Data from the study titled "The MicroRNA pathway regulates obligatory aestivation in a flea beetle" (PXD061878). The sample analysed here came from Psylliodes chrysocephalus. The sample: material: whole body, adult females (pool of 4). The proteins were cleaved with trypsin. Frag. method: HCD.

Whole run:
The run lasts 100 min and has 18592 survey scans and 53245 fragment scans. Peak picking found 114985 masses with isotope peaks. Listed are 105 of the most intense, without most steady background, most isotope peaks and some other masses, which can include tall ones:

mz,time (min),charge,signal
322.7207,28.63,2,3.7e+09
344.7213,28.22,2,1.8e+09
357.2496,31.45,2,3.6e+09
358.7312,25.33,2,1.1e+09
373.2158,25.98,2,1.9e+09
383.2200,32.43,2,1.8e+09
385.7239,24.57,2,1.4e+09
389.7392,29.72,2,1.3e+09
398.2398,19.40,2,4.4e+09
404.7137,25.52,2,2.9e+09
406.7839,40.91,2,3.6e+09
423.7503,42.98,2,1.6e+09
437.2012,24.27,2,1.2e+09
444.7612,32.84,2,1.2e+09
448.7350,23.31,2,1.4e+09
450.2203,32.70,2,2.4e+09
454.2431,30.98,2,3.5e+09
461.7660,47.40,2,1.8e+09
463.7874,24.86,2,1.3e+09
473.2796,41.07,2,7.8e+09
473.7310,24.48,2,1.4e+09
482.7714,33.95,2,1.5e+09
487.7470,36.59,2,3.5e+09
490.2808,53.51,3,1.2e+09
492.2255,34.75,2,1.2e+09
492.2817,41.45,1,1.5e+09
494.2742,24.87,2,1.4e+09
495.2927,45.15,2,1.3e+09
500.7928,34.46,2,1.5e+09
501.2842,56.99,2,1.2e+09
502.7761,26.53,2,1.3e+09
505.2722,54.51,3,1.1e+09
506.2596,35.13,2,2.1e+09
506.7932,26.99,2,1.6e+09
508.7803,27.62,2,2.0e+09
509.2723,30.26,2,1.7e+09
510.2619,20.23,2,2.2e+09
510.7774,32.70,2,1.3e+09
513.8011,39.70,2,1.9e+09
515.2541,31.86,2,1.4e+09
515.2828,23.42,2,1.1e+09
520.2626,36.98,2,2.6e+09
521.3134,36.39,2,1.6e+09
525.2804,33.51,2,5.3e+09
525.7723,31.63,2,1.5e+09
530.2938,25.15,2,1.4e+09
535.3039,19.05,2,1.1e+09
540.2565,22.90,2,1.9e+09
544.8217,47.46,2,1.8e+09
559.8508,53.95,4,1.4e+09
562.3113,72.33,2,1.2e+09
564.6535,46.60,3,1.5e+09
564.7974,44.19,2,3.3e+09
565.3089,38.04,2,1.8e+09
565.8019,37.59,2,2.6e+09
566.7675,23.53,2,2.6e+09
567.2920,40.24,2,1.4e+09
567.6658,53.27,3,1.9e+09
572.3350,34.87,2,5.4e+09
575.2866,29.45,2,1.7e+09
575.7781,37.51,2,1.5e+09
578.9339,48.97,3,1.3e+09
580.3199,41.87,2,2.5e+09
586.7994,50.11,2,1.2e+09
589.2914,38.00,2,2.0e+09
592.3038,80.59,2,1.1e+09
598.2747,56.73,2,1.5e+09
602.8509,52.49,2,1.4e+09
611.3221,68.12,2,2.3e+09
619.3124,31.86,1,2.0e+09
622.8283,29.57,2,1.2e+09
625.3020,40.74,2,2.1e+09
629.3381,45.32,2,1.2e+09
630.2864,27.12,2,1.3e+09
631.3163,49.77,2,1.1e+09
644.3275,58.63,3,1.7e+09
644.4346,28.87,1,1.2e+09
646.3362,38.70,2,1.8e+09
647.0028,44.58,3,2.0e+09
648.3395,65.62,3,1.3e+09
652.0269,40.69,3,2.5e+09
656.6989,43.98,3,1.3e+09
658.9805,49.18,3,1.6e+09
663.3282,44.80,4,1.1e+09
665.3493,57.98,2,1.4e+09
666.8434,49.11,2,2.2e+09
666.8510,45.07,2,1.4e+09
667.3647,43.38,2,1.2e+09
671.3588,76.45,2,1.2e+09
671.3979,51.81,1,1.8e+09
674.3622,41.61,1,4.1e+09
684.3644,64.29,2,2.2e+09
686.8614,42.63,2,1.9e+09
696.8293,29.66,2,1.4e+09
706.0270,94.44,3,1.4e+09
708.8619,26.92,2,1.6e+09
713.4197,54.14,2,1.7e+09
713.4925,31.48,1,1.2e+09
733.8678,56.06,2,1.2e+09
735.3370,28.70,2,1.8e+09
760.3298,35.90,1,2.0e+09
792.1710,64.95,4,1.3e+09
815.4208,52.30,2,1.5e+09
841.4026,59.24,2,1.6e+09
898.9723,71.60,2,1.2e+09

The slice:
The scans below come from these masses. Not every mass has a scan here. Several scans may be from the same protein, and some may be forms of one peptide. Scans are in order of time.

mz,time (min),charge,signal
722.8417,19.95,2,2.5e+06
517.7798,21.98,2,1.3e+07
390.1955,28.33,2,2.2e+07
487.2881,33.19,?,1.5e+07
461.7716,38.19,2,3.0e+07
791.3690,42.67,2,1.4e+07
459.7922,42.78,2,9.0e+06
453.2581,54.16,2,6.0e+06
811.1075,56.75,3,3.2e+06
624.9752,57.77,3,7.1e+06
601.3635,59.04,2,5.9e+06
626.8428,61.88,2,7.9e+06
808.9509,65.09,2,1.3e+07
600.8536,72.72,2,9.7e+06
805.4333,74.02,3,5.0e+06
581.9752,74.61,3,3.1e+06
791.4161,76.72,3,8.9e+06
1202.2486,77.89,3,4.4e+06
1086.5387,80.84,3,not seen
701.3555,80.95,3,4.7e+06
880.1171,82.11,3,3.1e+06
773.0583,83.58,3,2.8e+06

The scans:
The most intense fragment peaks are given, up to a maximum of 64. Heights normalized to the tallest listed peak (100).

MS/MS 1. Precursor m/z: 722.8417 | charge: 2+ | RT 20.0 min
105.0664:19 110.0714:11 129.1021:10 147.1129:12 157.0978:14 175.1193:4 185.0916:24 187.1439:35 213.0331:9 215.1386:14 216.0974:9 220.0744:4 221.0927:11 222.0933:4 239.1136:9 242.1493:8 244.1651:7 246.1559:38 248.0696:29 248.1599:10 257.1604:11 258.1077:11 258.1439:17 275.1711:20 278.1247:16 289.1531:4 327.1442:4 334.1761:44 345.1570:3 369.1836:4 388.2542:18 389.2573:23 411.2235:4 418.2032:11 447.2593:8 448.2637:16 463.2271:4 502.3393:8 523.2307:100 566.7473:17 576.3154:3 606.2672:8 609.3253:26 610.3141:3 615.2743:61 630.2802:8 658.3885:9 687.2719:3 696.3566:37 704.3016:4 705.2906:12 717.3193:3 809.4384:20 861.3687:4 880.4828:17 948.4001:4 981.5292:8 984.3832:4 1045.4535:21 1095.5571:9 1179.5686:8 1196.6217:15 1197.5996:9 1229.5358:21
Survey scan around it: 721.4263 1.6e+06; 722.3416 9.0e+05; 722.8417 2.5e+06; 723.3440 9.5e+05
Shortlist:
1) SC(cam)TNTAISPTYTK picked at isotope +1 | confident
Source protein: Corrinoid adenosyltransferase MMAB (PSYICH_LOCUS1513, A0A9P0CIX7)
Identified fragments: 147.1129: y1 +K; 248.1599: y2 +T; 411.2235: y3 +Y; 609.3253: y5 +PT; 696.3566: y6 +S; 809.4384: y7 +I; 880.4828: y8 +A; 981.5292: y9 +T; 1095.5571: y10 +N; 1196.6217: y11 +T; 248.0696: b2 +SC(cam); 129.1021: y1-H2O; 1179.5686: y11-NH3; 220.0744: a2

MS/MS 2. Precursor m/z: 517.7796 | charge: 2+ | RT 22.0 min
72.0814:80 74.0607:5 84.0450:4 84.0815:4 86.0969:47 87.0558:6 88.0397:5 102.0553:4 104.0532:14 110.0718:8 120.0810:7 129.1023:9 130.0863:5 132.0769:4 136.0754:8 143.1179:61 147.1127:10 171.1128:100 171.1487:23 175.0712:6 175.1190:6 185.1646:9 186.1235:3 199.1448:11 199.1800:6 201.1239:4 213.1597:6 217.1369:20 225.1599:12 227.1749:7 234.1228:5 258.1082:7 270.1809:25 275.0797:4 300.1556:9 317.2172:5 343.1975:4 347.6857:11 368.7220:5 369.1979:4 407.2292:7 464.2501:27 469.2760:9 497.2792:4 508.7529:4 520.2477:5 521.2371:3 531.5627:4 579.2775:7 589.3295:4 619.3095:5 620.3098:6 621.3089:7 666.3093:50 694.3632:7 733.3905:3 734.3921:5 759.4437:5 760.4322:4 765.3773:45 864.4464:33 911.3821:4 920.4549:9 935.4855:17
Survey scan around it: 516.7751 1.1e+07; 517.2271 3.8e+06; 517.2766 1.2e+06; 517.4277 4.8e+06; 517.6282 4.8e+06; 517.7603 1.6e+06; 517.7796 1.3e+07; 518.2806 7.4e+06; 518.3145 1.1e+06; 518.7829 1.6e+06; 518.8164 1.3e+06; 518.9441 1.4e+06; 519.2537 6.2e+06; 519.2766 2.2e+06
Shortlist:
1) VAVVSDGPYK | confident
Source protein: Large ribosomal subunit protein eL14 (PSYICH_LOCUS13605, A0A9P0D647)
Identified fragments: 147.1127: y1 +K; 407.2292: y3 +PY; 464.2501: y4 +G; 579.2775: y5 +D; 666.3093: y6 +S; 765.3773: y7 +V; 864.4464: y8 +V; 935.4855: y9 +A; 171.1128: b2 +VA; 270.1809: b3 +V; 129.1023: y1-H2O; 130.0863: y1-NH3; 143.1179: a2; 171.1487: internal VV-CO; 199.1448: internal VV; 72.0814: immonium V; 84.0815: immonium K-NH3; 88.0397: immonium D; 136.0754: immonium Y

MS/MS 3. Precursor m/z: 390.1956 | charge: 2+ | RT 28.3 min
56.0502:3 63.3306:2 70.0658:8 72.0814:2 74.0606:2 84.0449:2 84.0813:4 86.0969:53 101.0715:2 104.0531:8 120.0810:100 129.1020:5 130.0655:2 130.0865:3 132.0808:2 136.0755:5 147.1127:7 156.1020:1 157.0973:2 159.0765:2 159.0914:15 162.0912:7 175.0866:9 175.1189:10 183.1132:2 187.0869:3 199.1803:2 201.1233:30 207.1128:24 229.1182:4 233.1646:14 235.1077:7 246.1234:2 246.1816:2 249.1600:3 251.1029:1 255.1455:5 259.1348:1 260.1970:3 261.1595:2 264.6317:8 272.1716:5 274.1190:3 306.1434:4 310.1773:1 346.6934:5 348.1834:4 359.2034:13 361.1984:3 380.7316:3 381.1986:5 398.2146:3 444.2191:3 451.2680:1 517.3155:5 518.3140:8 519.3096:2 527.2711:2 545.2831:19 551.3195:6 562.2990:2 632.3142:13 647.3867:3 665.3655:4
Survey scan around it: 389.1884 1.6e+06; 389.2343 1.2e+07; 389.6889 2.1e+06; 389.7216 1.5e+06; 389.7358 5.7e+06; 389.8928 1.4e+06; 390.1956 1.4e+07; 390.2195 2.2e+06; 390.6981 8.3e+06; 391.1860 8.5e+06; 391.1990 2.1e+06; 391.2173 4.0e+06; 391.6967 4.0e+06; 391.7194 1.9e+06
Shortlist: none found

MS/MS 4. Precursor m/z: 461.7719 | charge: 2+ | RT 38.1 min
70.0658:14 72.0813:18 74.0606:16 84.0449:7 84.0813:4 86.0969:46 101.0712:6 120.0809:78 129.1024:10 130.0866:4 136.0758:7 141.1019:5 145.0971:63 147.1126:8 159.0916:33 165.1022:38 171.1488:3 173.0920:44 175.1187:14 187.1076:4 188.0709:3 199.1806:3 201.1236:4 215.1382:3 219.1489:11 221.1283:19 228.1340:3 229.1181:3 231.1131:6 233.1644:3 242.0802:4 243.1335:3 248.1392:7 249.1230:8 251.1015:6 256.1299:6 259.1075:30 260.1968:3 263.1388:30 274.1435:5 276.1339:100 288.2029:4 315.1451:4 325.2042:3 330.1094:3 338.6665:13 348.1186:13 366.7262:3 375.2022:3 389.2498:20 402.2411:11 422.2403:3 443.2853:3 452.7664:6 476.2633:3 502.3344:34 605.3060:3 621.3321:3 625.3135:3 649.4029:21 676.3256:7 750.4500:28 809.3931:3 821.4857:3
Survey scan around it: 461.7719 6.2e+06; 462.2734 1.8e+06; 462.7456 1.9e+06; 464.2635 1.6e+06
Shortlist:
1) TATFLTLR | confident
Source protein: Large ribosomal subunit protein eL14 (PSYICH_LOCUS13605, A0A9P0D647)
Identified fragments: 175.1187: y1 +R; 288.2029: y2 +L; 389.2498: y3 +T; 502.3344: y4 +L; 649.4029: y5 +F; 325.2042: y5^2+; 750.4500: y6 +T; 821.4857: y7 +A; 173.0920: b2 +TA; 366.7262: y6-H2O^2+; 402.2411: y7-H2O^2+; 256.1299: b3-H2O; 74.0606: a1; 145.0971: a2; 452.7664: precursor-H2O^2+; 215.1382: internal LT; 221.1283: internal TF-CO; 231.1131: internal TF-H2O; 249.1230: internal TF; 86.0969: immonium L/I; 120.0809: immonium F

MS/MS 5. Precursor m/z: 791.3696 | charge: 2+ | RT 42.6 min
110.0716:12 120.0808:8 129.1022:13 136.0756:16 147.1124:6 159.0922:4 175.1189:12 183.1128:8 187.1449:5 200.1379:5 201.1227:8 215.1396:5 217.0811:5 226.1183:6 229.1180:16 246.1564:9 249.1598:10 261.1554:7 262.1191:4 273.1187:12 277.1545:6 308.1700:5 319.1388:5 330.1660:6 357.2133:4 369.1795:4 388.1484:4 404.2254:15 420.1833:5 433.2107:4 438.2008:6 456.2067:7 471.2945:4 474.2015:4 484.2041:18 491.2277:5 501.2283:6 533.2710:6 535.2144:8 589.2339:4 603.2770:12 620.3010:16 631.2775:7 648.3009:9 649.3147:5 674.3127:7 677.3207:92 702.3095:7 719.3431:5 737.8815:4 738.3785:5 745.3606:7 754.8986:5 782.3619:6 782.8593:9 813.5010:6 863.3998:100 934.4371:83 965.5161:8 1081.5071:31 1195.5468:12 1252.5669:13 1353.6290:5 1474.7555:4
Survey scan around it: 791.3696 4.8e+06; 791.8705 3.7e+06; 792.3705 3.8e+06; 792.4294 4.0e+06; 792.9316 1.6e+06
Shortlist:
1) LDTGNFAWGSEGTAR | confident
Source protein: 40S ribosomal protein S8 (PSYICH_LOCUS3576, A0A9P0GAX2)
Identified fragments: 175.1189: y1 +R; 246.1564: y2 +A; 404.2254: y4 +GT; 533.2710: y5 +E; 620.3010: y6 +S; 677.3207: y7 +G; 863.3998: y8 +W; 934.4371: y9 +A; 1081.5071: y10 +F; 1195.5468: y11 +N; 1252.5669: y12 +G; 1353.6290: y13 +T; 229.1180: b2 +LD; 330.1660: b3 +T; 501.2283: b5 +GN; 648.3009: b6 +F; 719.3431: b7 +A; 603.2770: y6-NH3; 369.1795: b4-H2O; 484.2041: b5-NH3; 631.2775: b6-NH3; 702.3095: b7-NH3; 201.1227: a2; 782.3619: precursor-H2O^2+; 782.8593: precursor-NH3^2+; 217.0811: internal DT; 262.1191: internal NF; 273.1187: internal TGN; 319.1388: internal GNF; 388.1484: internal DTGN; 120.0808: immonium F; 159.0922: immonium W

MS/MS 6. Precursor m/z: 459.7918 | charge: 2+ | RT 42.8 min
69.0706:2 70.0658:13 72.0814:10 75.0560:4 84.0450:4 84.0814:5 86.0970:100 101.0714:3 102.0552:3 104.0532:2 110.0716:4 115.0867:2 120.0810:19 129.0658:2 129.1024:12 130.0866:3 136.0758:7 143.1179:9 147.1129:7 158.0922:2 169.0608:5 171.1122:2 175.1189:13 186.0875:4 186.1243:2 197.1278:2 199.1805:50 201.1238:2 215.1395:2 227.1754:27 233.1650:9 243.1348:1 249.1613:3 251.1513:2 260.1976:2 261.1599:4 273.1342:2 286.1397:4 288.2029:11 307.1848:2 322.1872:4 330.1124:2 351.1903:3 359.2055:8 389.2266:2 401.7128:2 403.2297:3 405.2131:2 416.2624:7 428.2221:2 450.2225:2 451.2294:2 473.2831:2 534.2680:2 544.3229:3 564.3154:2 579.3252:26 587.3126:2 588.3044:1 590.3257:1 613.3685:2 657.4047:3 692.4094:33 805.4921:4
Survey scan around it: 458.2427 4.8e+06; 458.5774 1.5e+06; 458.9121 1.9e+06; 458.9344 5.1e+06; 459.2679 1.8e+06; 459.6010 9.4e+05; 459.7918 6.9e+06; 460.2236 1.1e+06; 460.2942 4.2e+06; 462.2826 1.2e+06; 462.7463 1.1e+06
Shortlist:
1) LLIYQLR | confident
Source protein: Aminopeptidase (PSYICH_LOCUS3205, A0A9P0G6J7)
Identified fragments: 175.1189: y1 +R; 288.2029: y2 +L; 416.2624: y3 +Q; 579.3252: y4 +Y; 692.4094: y5 +I; 805.4921: y6 +L; 227.1754: b2 +LL; 158.0922: y1-NH3; 613.3685: b5-H2O; 199.1805: a2; 405.2131: internal IYQ; 84.0450: immonium Q-NH3; 86.0970: immonium L/I; 101.0714: immonium Q; 136.0758: immonium Y

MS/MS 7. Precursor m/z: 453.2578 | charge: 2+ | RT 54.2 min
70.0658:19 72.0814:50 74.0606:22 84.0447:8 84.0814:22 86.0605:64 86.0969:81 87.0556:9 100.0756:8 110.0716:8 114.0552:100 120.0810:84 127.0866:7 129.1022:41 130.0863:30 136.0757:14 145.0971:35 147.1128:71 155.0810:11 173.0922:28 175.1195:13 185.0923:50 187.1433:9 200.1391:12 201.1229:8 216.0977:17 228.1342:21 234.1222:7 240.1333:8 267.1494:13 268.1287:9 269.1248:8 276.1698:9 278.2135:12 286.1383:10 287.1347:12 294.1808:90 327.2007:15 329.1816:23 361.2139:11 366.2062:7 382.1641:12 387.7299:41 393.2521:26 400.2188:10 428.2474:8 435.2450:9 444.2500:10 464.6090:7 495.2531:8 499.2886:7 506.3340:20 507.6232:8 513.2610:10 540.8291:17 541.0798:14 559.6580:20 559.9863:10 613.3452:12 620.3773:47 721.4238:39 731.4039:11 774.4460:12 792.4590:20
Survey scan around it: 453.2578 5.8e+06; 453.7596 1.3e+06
Shortlist:
1) (ac)-AATNLVFK | confident
Source protein: Optineurin (PSYICH_LOCUS9720, A0A9P0CX90)
Identified fragments: 147.1128: y1 +K; 294.1808: y2 +F; 393.2521: y3 +V; 506.3340: y4 +L; 620.3773: y5 +N; 721.4238: y6 +T; 361.2139: y6^2+; 792.4590: y7 +A; 114.0552: b1 +(ac)-A; 185.0923: b2 +A; 286.1383: b3 +T; 513.2610: b5 +NL; 129.1022: y1-H2O; 130.0863: y1-NH3; 276.1698: y2-H2O; 774.4460: y7-H2O; 387.7299: y7-H2O^2+; 268.1287: b3-H2O; 495.2531: b5-H2O; 86.0605: a1; 444.2500: precursor-H2O^2+; 145.0971: internal AT-CO; 155.0810: internal AT-H2O; 173.0922: internal AT; 200.1391: internal NL-CO; 216.0977: internal TN; 228.1342: internal NL; 269.1248: internal ATN-H2O; 287.1347: internal ATN; 327.2007: internal NLV; 329.1816: internal TNL; 400.2188: internal ATNL; 428.2474: internal TNLV; 72.0814: immonium V; 74.0606: immonium T; 84.0814: immonium K-NH3; 86.0969: immonium L/I; 87.0556: immonium N; 120.0810: immonium F

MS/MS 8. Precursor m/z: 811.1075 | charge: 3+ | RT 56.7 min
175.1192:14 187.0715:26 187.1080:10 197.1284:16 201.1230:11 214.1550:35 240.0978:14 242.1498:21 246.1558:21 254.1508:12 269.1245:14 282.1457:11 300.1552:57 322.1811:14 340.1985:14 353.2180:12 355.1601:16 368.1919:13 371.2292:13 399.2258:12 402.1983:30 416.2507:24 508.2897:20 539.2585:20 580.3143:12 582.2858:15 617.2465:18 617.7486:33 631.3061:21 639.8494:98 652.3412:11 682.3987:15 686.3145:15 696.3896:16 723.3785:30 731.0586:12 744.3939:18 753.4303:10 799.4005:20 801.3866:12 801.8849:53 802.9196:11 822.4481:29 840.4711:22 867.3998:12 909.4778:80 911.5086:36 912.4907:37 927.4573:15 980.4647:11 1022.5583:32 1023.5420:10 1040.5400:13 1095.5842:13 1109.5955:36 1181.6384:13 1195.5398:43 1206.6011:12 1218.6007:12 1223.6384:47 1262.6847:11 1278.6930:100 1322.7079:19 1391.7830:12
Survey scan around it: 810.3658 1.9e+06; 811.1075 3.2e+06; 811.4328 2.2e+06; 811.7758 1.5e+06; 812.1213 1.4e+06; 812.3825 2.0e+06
Shortlist:
1) QLPAPEQYIIPGGGVASASLHVAR | probable
Source protein: Corrinoid adenosyltransferase MMAB (PSYICH_LOCUS1513, A0A9P0CIX7)
Identified fragments: 175.1192: y1 +R; 246.1558: y2 +A; 682.3987: y6; 753.4303: y7 +A; 840.4711: y8 +S; 911.5086: y9 +A; 1181.6384: y13; 1278.6930: y14 +P; 639.8494: y14^2+; 1391.7830: y15 +I; 696.3896: y15^2+; 1095.5842: y22^2+; 242.1498: b2 +QL; 927.4573: b8; 1040.5400: b9 +I; 214.1550: a2; 269.1245: internal PGGG; 355.1601: internal PEQ; 368.1919: internal PGGGV; 631.3061: internal PEQYI; 686.3145: internal PAPEQY; 744.3939: internal PEQYII

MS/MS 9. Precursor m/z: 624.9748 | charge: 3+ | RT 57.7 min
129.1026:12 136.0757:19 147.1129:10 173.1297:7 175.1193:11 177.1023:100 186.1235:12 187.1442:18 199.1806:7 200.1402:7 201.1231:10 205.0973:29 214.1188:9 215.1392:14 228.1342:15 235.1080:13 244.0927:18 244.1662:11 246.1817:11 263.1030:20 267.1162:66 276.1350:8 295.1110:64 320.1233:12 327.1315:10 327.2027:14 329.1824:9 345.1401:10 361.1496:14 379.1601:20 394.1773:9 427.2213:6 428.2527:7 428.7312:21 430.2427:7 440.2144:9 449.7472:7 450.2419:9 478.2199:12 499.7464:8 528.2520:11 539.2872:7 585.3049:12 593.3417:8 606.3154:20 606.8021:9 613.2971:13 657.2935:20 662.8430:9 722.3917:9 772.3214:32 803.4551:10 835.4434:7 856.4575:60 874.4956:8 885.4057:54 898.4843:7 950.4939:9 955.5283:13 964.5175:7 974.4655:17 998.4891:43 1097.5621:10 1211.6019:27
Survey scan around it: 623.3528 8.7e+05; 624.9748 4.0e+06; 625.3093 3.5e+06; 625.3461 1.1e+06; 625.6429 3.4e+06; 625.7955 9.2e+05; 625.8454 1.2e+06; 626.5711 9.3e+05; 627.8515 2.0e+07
Shortlist:
1) GFDQTINVILDESHER | confident
Source protein: U6 snRNA-associated Sm-like protein LSm8 (LSM8, A0A9P0D829)
Identified fragments: 175.1193: y1 +R; 528.2520: y4 +SHE; 657.2935: y5 +E; 772.3214: y6 +D; 885.4057: y7 +L; 998.4891: y8 +I; 499.7464: y8^2+; 1097.5621: y9 +V; 1211.6019: y10 +N; 662.8430: y11^2+ +I; 205.0973: b2 +GF; 320.1233: b3 +D; 177.1023: a2; 327.1315: internal DQT-H2O; 327.2027: internal INV; 329.1824: internal TIN; 345.1401: internal DQT; 428.2527: internal TINV

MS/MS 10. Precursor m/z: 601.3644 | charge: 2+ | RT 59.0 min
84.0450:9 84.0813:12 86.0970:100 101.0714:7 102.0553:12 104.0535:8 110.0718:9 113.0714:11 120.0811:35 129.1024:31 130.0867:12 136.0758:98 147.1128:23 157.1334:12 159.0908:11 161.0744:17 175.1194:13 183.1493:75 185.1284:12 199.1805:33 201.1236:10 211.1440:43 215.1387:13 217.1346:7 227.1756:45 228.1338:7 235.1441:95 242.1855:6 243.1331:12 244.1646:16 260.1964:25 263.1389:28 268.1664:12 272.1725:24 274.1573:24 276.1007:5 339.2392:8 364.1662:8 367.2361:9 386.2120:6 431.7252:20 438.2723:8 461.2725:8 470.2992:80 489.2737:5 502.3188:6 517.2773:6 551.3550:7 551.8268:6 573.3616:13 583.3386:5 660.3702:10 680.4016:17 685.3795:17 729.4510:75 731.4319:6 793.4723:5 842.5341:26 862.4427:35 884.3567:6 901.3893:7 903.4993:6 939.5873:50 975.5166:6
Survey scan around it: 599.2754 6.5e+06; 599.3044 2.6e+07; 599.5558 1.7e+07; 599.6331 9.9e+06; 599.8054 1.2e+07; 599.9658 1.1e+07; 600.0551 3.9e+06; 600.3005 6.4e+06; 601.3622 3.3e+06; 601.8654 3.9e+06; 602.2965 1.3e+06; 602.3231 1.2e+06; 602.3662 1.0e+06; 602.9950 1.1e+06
Shortlist:
1) VYPLGVALEIK | confident
Source protein: Pyruvate kinase (PSYICH_LOCUS10489, A0A9P0GHW0)
Identified fragments: 147.1128: y1 +K; 260.1964: y2 +I; 502.3188: y4 +LE; 573.3616: y5 +A; 729.4510: y7 +GV; 842.5341: y8 +L; 939.5873: y9 +P; 470.2992: y9^2+; 551.8268: y10^2+ +Y; 263.1389: b2 +VY; 129.1024: y1-H2O; 130.0867: y1-NH3; 242.1855: y2-H2O; 235.1441: a2; 157.1334: internal AL-CO; 183.1493: internal PL-CO; 185.1284: internal AL; 211.1440: internal PL; 215.1387: internal LE-CO; 228.1338: internal GVA; 243.1331: internal LE; 268.1664: internal PLG; 367.2361: internal PLGV; 438.2723: internal PLGVA; 551.3550: internal PLGVAL; 84.0450: immonium E-H2O; 84.0813: immonium K-NH3; 86.0970: immonium L/I; 102.0553: immonium E; 136.0758: immonium Y

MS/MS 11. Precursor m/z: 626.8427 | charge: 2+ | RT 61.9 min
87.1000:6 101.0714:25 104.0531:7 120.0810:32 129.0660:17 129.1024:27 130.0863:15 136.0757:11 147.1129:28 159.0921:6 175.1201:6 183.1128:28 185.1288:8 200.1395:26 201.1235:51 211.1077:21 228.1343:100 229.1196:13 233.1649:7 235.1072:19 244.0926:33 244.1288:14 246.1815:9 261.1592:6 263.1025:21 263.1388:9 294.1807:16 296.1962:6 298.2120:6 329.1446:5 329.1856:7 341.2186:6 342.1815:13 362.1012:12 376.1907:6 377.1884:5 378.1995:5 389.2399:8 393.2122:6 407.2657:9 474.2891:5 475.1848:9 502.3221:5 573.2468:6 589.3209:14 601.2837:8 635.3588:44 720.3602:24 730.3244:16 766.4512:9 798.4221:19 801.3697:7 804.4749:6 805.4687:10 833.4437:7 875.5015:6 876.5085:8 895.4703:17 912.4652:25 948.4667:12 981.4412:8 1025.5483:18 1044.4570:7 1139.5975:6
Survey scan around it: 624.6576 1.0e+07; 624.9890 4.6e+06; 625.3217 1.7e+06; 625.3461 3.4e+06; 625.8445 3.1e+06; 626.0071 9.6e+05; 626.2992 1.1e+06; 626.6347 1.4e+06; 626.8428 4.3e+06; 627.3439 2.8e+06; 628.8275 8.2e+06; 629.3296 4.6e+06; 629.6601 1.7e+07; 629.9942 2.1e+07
Shortlist:
1) LNINYPMLFK | confident
Source protein: Ubiquitin fusion degradation protein 1 homolog (PSYICH_LOCUS8255, A0A9P0GBU5)
Identified fragments: 147.1129: y1 +K; 294.1807: y2 +F; 407.2657: y3 +L; 635.3588: y5 +PM; 798.4221: y6 +Y; 912.4652: y7 +N; 1025.5483: y8 +I; 1139.5975: y9 +N; 228.1343: b2 +LN; 341.2186: b3 +I; 129.1024: y1-H2O; 130.0863: y1-NH3; 211.1077: b2-NH3; 200.1395: a2; 233.1649: internal LF-CO; 261.1592: internal LF; 104.0531: immonium M; 120.0810: immonium F; 136.0757: immonium Y
Likely co-fragmented peptide: DLKEDEAQDLMDDIVK (3+), giving 229.1196: b2; 246.1815: y2; 474.2891: y4; 589.3209: y5; 601.2837: b5; 720.3602: y6; 730.3244: b6; 833.4437: y7; 948.4667: y8

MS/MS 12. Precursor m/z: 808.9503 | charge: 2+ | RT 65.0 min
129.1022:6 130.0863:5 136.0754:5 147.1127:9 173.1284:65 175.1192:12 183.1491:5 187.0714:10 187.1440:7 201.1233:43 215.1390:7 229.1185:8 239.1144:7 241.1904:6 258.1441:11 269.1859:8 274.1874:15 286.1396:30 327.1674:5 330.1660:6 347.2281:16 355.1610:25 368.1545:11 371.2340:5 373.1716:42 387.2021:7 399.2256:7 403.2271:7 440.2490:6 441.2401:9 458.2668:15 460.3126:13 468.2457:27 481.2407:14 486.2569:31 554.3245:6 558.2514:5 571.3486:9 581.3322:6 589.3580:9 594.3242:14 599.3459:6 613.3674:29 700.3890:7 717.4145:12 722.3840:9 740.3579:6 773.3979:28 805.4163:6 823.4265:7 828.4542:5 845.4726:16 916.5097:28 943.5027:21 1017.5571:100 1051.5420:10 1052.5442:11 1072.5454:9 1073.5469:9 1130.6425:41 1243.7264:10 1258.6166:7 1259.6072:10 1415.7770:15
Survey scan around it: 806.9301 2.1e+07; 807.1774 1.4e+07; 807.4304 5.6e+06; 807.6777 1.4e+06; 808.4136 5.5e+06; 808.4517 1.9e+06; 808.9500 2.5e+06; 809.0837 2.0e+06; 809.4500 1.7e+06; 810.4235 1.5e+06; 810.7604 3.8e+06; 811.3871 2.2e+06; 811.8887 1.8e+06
Shortlist:
1) KEDLIEQILKAC(cam)R picked at isotope +1 | likely
Source protein: Fanconi-associated nuclease (PSYICH_LOCUS13592, A0A9P0D5Z3), if the peptide is right
Identified fragments: 175.1192: y1 +R; 1017.5571: y8; 1130.6425: y9 +I; 1243.7264: y10 +L; 258.1441: b2 +KE; 373.1716: b3 +D; 486.2569: b4 +L; 599.3459: b5 +I; 613.3674: y10-H2O^2+; 355.1610: b3-H2O; 468.2457: b4-H2O; 581.3322: b5-H2O; 571.3486: a5

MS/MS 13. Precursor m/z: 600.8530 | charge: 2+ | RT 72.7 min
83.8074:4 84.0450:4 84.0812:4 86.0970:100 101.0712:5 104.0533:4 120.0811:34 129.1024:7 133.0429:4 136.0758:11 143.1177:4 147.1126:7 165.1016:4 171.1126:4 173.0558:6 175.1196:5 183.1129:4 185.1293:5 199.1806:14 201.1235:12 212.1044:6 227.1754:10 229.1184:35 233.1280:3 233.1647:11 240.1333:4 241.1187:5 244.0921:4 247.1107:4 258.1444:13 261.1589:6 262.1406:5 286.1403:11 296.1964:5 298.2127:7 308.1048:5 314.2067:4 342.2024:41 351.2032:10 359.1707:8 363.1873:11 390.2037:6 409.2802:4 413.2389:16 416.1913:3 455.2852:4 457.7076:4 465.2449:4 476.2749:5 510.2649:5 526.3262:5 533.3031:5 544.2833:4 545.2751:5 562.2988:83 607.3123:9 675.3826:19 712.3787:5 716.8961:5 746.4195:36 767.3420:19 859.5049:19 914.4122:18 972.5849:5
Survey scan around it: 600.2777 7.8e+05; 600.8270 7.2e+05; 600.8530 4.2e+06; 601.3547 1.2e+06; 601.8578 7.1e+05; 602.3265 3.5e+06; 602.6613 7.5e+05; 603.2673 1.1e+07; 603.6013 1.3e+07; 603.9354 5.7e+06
Shortlist:
1) LDLLAIPNFGK | confident
Source protein: Aminopeptidase (PSYICH_LOCUS3205, A0A9P0G6J7)
Identified fragments: 147.1126: y1 +K; 351.2032: y3 +FG; 465.2449: y4 +N; 562.2988: y5 +P; 675.3826: y6 +I; 746.4195: y7 +A; 859.5049: y8 +L; 972.5849: y9 +L; 229.1184: b2 +LD; 342.2024: b3 +L; 455.2852: b4 +L; 526.3262: b5 +A; 129.1024: y1-H2O; 545.2751: y5-NH3; 201.1235: a2; 314.2067: a3; 185.1293: internal LA; 199.1806: internal LL-CO; 212.1044: internal PN; 227.1754: internal LL; 298.2127: internal LLA; 359.1707: internal PNF; 413.2389: internal DLLA; 416.1913: internal PNFG; 84.0812: immonium K-NH3; 86.0970: immonium L/I; 120.0811: immonium F

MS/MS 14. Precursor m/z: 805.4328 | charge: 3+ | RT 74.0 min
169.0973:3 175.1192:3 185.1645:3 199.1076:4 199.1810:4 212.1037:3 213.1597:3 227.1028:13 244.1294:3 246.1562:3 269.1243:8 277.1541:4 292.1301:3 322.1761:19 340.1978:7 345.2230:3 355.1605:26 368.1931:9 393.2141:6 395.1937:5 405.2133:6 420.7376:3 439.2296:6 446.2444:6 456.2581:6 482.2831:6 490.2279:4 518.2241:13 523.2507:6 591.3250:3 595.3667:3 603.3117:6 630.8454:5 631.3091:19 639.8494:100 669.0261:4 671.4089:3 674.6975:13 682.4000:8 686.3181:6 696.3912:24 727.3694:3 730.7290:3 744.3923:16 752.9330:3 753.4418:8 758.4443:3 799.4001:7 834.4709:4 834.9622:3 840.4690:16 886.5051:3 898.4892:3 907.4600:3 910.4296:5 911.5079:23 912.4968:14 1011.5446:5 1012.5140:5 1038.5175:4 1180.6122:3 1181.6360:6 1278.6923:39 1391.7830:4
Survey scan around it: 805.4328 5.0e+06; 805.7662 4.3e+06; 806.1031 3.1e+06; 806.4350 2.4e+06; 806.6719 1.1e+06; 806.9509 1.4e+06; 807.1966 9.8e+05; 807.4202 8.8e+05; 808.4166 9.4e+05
Compared with scan 8, this peptide measures about 17.02 Da lighter. Recurring here: scan 8's y7, y8, y9, y13, y14, y14^2+, y15 and y15^2+. Shifted by that mass: that scan's b8 to 910.4296.
Shortlist:
1) (pyro)-QLPAPEQYIIPGGGVASASLHVAR | confident
Source protein: Corrinoid adenosyltransferase MMAB (PSYICH_LOCUS1513, A0A9P0CIX7)
Identified fragments: 175.1192: y1 +R; 246.1562: y2 +A; 345.2230: y3 +V; 482.2831: y4 +H; 595.3667: y5 +L; 682.4000: y6 +S; 753.4418: y7 +A; 840.4690: y8 +S; 420.7376: y8^2+; 911.5079: y9 +A; 456.2581: y9^2+; 1181.6360: y13; 591.3250: y13^2+; 1278.6923: y14 +P; 639.8494: y14^2+; 1391.7830: y15 +I; 696.3912: y15^2+; 752.9330: y16^2+ +I; 834.4709: y17^2+ +Y; 898.4892: y18^2+ +Q; 1011.5446: y20^2+ +PE; 730.7290: y22^3+ +PA; 322.1761: b3 +(pyro)-QLP; 393.2141: b4 +A; 910.4296: b8; 630.8454: y14-H2O^2+; 169.0973: internal PA; 199.1076: internal PE-CO; 212.1037: internal PGG; 227.1028: internal PE; 269.1243: internal PGGG; 277.1541: internal YI; 292.1301: internal QY; 355.1605: internal PEQ; 368.1931: internal PGGGV; 395.1937: internal PAPE; 405.2133: internal QYI; 439.2296: internal PGGGVA; 518.2241: internal PEQY; 523.2507: internal PAPEQ; 631.3091: internal PEQYI; 686.3181: internal PAPEQY; 744.3923: internal PEQYII

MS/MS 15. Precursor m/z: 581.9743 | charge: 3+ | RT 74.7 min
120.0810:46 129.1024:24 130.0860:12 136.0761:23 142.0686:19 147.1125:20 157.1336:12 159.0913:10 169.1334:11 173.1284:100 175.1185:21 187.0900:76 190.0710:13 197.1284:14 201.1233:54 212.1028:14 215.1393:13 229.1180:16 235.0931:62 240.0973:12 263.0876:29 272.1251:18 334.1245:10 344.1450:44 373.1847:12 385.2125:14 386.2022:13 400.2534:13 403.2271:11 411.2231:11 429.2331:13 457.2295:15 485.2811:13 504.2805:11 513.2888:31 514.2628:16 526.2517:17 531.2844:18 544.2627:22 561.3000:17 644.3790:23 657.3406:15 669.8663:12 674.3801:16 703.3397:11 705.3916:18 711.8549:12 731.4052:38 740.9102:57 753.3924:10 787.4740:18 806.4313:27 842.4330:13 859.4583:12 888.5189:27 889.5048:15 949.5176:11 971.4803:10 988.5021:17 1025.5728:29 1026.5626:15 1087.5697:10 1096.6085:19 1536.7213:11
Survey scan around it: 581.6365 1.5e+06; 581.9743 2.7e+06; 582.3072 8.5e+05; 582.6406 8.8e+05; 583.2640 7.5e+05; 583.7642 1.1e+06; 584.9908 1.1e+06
Shortlist:
1) SLIDDIVEQSLQQQK | confident
Source protein: Tudor domain-containing protein (PSYICH_LOCUS9944, A0A9P0GGM2)
Identified fragments: 147.1125: y1 +K; 403.2271: y3 +QQ; 531.2844: y4 +Q; 644.3790: y5 +L; 731.4052: y6 +S; 859.4583: y7 +Q; 988.5021: y8 +E; 1087.5697: y9 +V; 201.1233: b2 +SL; 429.2331: b4 +ID; 544.2627: b5 +D; 657.3406: b6 +I; 129.1024: y1-H2O; 130.0860: y1-NH3; 386.2022: y3-NH3; 514.2628: y4-NH3; 842.4330: y7-NH3; 971.4803: y8-NH3; 411.2231: b4-H2O; 526.2517: b5-H2O; 173.1284: a2; 344.1450: internal IDD; 457.2295: internal LIDD

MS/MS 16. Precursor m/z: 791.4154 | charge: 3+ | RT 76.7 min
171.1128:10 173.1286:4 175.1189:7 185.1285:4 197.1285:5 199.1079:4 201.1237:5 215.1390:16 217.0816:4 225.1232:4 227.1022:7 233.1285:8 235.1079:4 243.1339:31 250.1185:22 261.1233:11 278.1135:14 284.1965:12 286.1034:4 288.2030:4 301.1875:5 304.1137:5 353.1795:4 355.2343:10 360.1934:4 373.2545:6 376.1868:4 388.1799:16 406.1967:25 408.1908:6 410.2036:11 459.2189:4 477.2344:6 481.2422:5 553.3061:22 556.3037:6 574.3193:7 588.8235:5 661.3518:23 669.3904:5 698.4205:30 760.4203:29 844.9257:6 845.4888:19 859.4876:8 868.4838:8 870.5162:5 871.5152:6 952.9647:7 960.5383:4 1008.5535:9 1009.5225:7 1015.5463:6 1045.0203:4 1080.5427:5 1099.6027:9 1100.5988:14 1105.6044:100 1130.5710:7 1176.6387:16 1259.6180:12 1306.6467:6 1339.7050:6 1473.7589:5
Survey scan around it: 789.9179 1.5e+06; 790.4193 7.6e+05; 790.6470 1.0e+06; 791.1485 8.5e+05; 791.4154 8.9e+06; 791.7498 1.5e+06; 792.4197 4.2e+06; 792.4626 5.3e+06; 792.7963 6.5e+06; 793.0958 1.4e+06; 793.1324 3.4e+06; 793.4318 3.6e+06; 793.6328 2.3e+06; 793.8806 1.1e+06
Shortlist:
1) VAIALSESQTIEDFGAALHLMR | confident
Source protein: IDLSRF-like peptide (PSYICH_LOCUS4180, A0A9P0CNK0)
Identified fragments: 175.1189: y1 +R; 556.3037: y4 +HLM; 669.3904: y5 +L; 868.4838: y8 +GAA; 1015.5463: y9 +F; 1130.5710: y10 +D; 1259.6180: y11 +E; 1473.7589: y13 +TI; 844.9257: y15^2+ +SQ; 952.9647: y17^2+ +SE; 1045.0203: y19^2+ +AL; 171.1128: b2 +VA; 284.1965: b3 +I; 355.2343: b4 +A

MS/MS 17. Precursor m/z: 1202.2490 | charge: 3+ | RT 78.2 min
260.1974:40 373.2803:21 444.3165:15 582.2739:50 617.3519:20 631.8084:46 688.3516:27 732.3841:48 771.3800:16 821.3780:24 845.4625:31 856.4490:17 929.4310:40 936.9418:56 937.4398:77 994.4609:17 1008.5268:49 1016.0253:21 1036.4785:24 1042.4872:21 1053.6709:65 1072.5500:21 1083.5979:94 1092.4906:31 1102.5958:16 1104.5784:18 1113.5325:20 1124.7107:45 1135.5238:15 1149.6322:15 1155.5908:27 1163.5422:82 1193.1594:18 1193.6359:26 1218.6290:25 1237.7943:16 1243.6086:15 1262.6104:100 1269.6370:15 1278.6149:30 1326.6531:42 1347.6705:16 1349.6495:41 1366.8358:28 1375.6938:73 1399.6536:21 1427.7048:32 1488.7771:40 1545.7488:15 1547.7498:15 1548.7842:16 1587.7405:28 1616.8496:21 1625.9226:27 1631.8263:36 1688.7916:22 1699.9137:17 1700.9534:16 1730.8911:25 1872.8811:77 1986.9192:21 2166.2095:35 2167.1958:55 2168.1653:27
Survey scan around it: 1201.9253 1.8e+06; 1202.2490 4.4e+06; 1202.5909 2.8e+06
Shortlist: no reliable match

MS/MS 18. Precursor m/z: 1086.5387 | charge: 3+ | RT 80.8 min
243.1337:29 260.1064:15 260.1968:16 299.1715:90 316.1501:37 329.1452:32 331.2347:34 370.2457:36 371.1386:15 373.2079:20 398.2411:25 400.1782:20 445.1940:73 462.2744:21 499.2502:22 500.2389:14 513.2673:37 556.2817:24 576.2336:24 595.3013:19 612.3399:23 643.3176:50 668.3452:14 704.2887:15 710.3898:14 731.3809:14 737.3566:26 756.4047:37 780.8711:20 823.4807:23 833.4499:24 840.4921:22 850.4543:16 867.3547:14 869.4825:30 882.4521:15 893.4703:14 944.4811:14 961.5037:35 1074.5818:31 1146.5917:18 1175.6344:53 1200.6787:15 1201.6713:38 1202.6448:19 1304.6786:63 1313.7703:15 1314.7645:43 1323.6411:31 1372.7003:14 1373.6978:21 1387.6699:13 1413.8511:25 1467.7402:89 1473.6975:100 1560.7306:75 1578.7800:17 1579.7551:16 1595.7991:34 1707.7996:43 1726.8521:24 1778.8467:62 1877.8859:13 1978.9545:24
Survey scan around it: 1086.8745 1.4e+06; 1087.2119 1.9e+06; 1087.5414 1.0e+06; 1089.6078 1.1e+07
Shortlist:
1) IANVDVGPVDLWTVAFSPDDNYIISGSHAGK | confident
Source protein: WD repeat-containing protein 61 (PSYICH_LOCUS14868, A0A9P0DDE3)
Identified fragments: 556.2817: y6; 643.3176: y7 +S; 756.4047: y8 +I; 869.4825: y9 +I; 1146.5917: y11 +NY; 1473.6975: y14 +PDD; 737.3566: y14^2+; 1560.7306: y15 +S; 780.8711: y15^2+; 1707.7996: y16 +F; 1778.8467: y17 +A; 1877.8859: y18 +V; 1978.9545: y19 +T; 1323.6411: y25^2+; 299.1715: b3 +IAN; 398.2411: b4 +V; 513.2673: b5 +D; 612.3399: b6 +V; 595.3013: b6-NH3; 370.2457: a4; 329.1452: internal NVD

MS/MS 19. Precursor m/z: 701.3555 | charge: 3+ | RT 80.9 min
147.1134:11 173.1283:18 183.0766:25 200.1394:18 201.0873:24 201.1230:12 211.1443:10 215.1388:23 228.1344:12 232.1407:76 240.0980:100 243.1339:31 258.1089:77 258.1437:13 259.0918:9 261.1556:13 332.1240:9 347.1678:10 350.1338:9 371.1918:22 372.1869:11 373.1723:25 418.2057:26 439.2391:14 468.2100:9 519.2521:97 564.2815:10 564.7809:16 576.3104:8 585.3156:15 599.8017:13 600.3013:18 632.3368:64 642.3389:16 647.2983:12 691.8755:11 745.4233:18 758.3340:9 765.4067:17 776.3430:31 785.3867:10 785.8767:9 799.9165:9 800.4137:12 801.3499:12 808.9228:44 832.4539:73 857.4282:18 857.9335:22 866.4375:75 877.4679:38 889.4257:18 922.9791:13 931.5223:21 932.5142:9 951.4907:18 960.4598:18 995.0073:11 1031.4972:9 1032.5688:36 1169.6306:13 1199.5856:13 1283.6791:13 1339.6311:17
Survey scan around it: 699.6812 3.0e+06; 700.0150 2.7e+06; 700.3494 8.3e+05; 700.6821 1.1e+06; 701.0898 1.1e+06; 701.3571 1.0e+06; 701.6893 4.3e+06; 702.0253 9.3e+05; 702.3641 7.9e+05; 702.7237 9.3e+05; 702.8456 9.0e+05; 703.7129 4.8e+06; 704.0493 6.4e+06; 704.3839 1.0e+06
Shortlist:
1) (ac)-ASGLDSFVNHTVSIITADGR | confident
Source protein: U6 snRNA-associated Sm-like protein LSm8 (LSM8, A0A9P0D829)
Identified fragments: 232.1407: y2 +GR; 347.1678: y3 +D; 418.2057: y4 +A; 519.2521: y5 +T; 632.3368: y6 +I; 745.4233: y7 +I; 832.4539: y8 +S; 931.5223: y9 +V; 1032.5688: y10 +T; 1169.6306: y11 +H; 585.3156: y11^2+; 1283.6791: y12 +N; 642.3389: y12^2+; 691.8755: y13^2+ +V; 765.4067: y14^2+ +F; 808.9228: y15^2+ +S; 866.4375: y16^2+ +D; 922.9791: y17^2+ +L; 951.4907: y18^2+ +G; 995.0073: y19^2+ +S; 201.0873: b2 +(ac)-AS; 258.1089: b3 +G; 371.1918: b4 +L; 576.3104: y11-H2O^2+; 799.9165: y15-H2O^2+; 800.4137: y15-NH3^2+; 857.4282: y16-H2O^2+; 183.0766: b2-H2O; 240.0980: b3-H2O; 468.2100: b5-H2O; 1339.6311: b13-H2O; 173.1283: internal TV-CO; 201.1230: internal TV; 215.1388: internal IT; 258.1437: internal SGL; 332.1240: internal DSF-H2O; 350.1338: internal DSF; 373.1723: internal SGLD; 857.9335: y16-H2O^2+ isotope

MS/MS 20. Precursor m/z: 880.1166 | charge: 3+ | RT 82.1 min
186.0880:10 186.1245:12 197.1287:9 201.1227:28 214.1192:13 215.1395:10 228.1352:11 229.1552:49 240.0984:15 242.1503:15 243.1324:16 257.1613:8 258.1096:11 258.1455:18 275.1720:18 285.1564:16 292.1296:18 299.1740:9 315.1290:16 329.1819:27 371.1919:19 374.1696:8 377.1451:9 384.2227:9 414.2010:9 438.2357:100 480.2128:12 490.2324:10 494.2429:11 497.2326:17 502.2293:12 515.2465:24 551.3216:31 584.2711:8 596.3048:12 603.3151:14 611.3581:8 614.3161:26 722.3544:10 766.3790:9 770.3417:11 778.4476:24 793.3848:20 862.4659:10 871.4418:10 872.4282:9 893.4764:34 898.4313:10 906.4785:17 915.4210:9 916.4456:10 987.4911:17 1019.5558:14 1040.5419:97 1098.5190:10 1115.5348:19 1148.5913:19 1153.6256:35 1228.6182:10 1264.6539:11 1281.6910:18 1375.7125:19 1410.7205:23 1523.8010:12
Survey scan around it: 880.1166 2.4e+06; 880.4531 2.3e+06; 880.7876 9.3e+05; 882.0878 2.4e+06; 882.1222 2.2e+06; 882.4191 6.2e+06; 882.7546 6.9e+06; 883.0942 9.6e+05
Shortlist:
1) SIQGEVSTNAQIEQIFDNLIYQK | confident
Source protein: Aminopeptidase (PSYICH_LOCUS3205, A0A9P0G6J7)
Identified fragments: 275.1720: y2 +QK; 438.2357: y3 +Y; 551.3216: y4 +I; 778.4476: y6 +NL; 893.4764: y7 +D; 1040.5419: y8 +F; 1153.6256: y9 +I; 1281.6910: y10 +Q; 1410.7205: y11 +E; 1523.8010: y12 +I; 201.1227: b2 +SI; 329.1819: b3 +Q; 515.2465: b5 +GE; 614.3161: b6 +V; 916.4456: b9 +STN; 1115.5348: b11 +AQ; 1228.6182: b12 +I; 257.1613: y2-H2O; 258.1455: y2-NH3; 1264.6539: y10-NH3; 497.2326: b5-H2O; 596.3048: b6-H2O; 898.4313: b9-H2O; 1098.5190: b11-NH3; 186.0880: internal QG; 215.1395: internal IE-CO; 228.1352: internal NL; 240.0984: internal EQ-H2O; 242.1503: internal IQ; 243.1324: internal IE; 258.1096: internal EQ; 292.1296: internal YQ; 299.1740: internal IQG; 315.1290: internal QGE; 371.1919: internal QIE; 374.1696: internal STNA; 377.1451: internal FDN; 414.2010: internal QGEV; 490.2324: internal IFDN

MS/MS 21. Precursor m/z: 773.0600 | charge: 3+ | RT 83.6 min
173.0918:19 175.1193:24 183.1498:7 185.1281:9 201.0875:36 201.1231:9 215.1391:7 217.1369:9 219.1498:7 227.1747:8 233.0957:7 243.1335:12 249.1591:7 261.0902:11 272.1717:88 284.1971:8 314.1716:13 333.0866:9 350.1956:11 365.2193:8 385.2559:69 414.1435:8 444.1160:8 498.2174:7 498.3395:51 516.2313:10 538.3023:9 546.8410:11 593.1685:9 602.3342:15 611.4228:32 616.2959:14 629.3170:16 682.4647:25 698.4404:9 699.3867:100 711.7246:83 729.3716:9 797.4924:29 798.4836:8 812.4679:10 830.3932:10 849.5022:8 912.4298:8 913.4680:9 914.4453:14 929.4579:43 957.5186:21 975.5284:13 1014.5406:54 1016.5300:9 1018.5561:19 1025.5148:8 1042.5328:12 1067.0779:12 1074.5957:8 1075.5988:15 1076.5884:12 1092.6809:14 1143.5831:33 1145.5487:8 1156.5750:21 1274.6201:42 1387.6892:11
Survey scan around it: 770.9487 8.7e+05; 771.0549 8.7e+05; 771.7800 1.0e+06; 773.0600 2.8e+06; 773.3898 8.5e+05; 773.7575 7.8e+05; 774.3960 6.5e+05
Shortlist:
1) AEISDLSNVIMEGC(cam)DALLLPR picked at isotope +1 | confident
Source protein: Pyruvate kinase (PSYICH_LOCUS10489, A0A9P0GHW0)
Identified fragments: 175.1193: y1 +R; 272.1717: y2 +P; 385.2559: y3 +L; 498.3395: y4 +L; 611.4228: y5 +L; 682.4647: y6 +A; 797.4924: y7 +D; 957.5186: y8 +C(cam); 1014.5406: y9 +G; 1143.5831: y10 +E; 1274.6201: y11 +M; 201.0875: b2 +AE; 314.1716: b3 +I; 516.2313: b5 +SD; 629.3170: b6 +L; 830.3932: b8 +SN; 929.4579: b9 +V; 1042.5328: b10 +I; 498.2174: b5-H2O; 912.4298: b9-NH3; 1025.5148: b10-NH3; 173.0918: a2; 185.1281: internal AL; 201.1231: internal IS; 215.1391: internal EI-CO; 227.1747: internal LL; 233.0957: internal ME-CO; 243.1335: internal EI; 261.0902: internal ME; 333.0866: internal GC(cam)D

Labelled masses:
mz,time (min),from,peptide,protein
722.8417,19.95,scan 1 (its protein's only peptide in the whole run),SC(cam)TNTAISPTYTK picked at isotope +1,Corrinoid adenosyltransferase MMAB (A0A9P0CIX7) (rests on one peptide)
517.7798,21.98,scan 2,VAVVSDGPYK,Large ribosomal subunit protein eL14 (A0A9P0D647)
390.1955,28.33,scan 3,no label,-
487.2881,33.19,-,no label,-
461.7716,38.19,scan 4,TATFLTLR,Large ribosomal subunit protein eL14 (A0A9P0D647)
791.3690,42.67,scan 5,LDTGNFAWGSEGTAR,40S ribosomal protein S8 (A0A9P0GAX2)
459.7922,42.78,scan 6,LLIYQLR,Aminopeptidase (A0A9P0G6J7)
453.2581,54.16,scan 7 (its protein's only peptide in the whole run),(ac)-AATNLVFK,Optineurin (A0A9P0CX90) (rests on one peptide)
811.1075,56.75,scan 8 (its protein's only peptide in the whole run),QLPAPEQYIIPGGGVASASLHVAR,Corrinoid adenosyltransferase MMAB (A0A9P0CIX7) (rests on one peptide)
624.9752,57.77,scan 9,GFDQTINVILDESHER,LSM8
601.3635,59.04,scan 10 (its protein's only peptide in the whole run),VYPLGVALEIK,Pyruvate kinase (A0A9P0GHW0) (rests on one peptide)
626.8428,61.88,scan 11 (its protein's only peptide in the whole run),LNINYPMLFK,Ubiquitin fusion degradation protein 1 homolog (A0A9P0GBU5) (rests on one peptide)
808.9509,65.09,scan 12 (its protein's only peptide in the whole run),KEDLIEQILKAC(cam)R picked at isotope +1 (uncertain),"Fanconi-associated nuclease (A0A9P0D5Z3), if the peptide is right (rests on one peptide)"
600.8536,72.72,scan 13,LDLLAIPNFGK,Aminopeptidase (A0A9P0G6J7)
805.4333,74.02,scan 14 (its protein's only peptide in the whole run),(pyro)-QLPAPEQYIIPGGGVASASLHVAR,Corrinoid adenosyltransferase MMAB (A0A9P0CIX7) (rests on one peptide)
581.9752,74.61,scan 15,SLIDDIVEQSLQQQK,Tudor domain-containing protein (A0A9P0GGM2)
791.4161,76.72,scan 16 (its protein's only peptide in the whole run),VAIALSESQTIEDFGAALHLMR,IDLSRF-like peptide (A0A9P0CNK0) (rests on one peptide)
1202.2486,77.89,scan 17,no label,-
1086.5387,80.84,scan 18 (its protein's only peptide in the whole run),IANVDVGPVDLWTVAFSPDDNYIISGSHAGK,WD repeat-containing protein 61 (A0A9P0DDE3) (rests on one peptide)
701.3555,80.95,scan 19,(ac)-ASGLDSFVNHTVSIITADGR,LSM8
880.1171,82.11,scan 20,SIQGEVSTNAQIEQIFDNLIYQK,Aminopeptidase (A0A9P0G6J7)
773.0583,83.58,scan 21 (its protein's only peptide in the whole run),AEISDLSNVIMEGC(cam)DALLLPR picked at isotope +1,Pyruvate kinase (A0A9P0GHW0) (rests on one peptide)

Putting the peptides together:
- Scans 1, 8 and 14: 2 peptides of Corrinoid adenosyltransferase MMAB (PSYICH_LOCUS1513, A0A9P0CIX7). These scans cover residues 115-127 and 139-162 of its 225 residues.
- Scans 2 and 4: 2 peptides of Large ribosomal subunit protein eL14 (PSYICH_LOCUS13605, A0A9P0D647). These scans cover residues 45-54 and 157-164 of its 203 residues.
- Scans 6, 13 and 20: 3 peptides of Aminopeptidase (PSYICH_LOCUS3205, A0A9P0G6J7). These scans cover residues 429-439, 542-564 and 727-733 of its 1051 residues.
- Scans 9 and 19: 2 peptides of U6 snRNA-associated Sm-like protein LSm8 (LSM8, A0A9P0D829). These scans cover residues 2-21 and 29-44 of its 96 residues.
- Scans 10 and 21: 2 peptides of Pyruvate kinase (PSYICH_LOCUS10489, A0A9P0GHW0). These scans cover residues 113-123 and 346-366 of its 557 residues.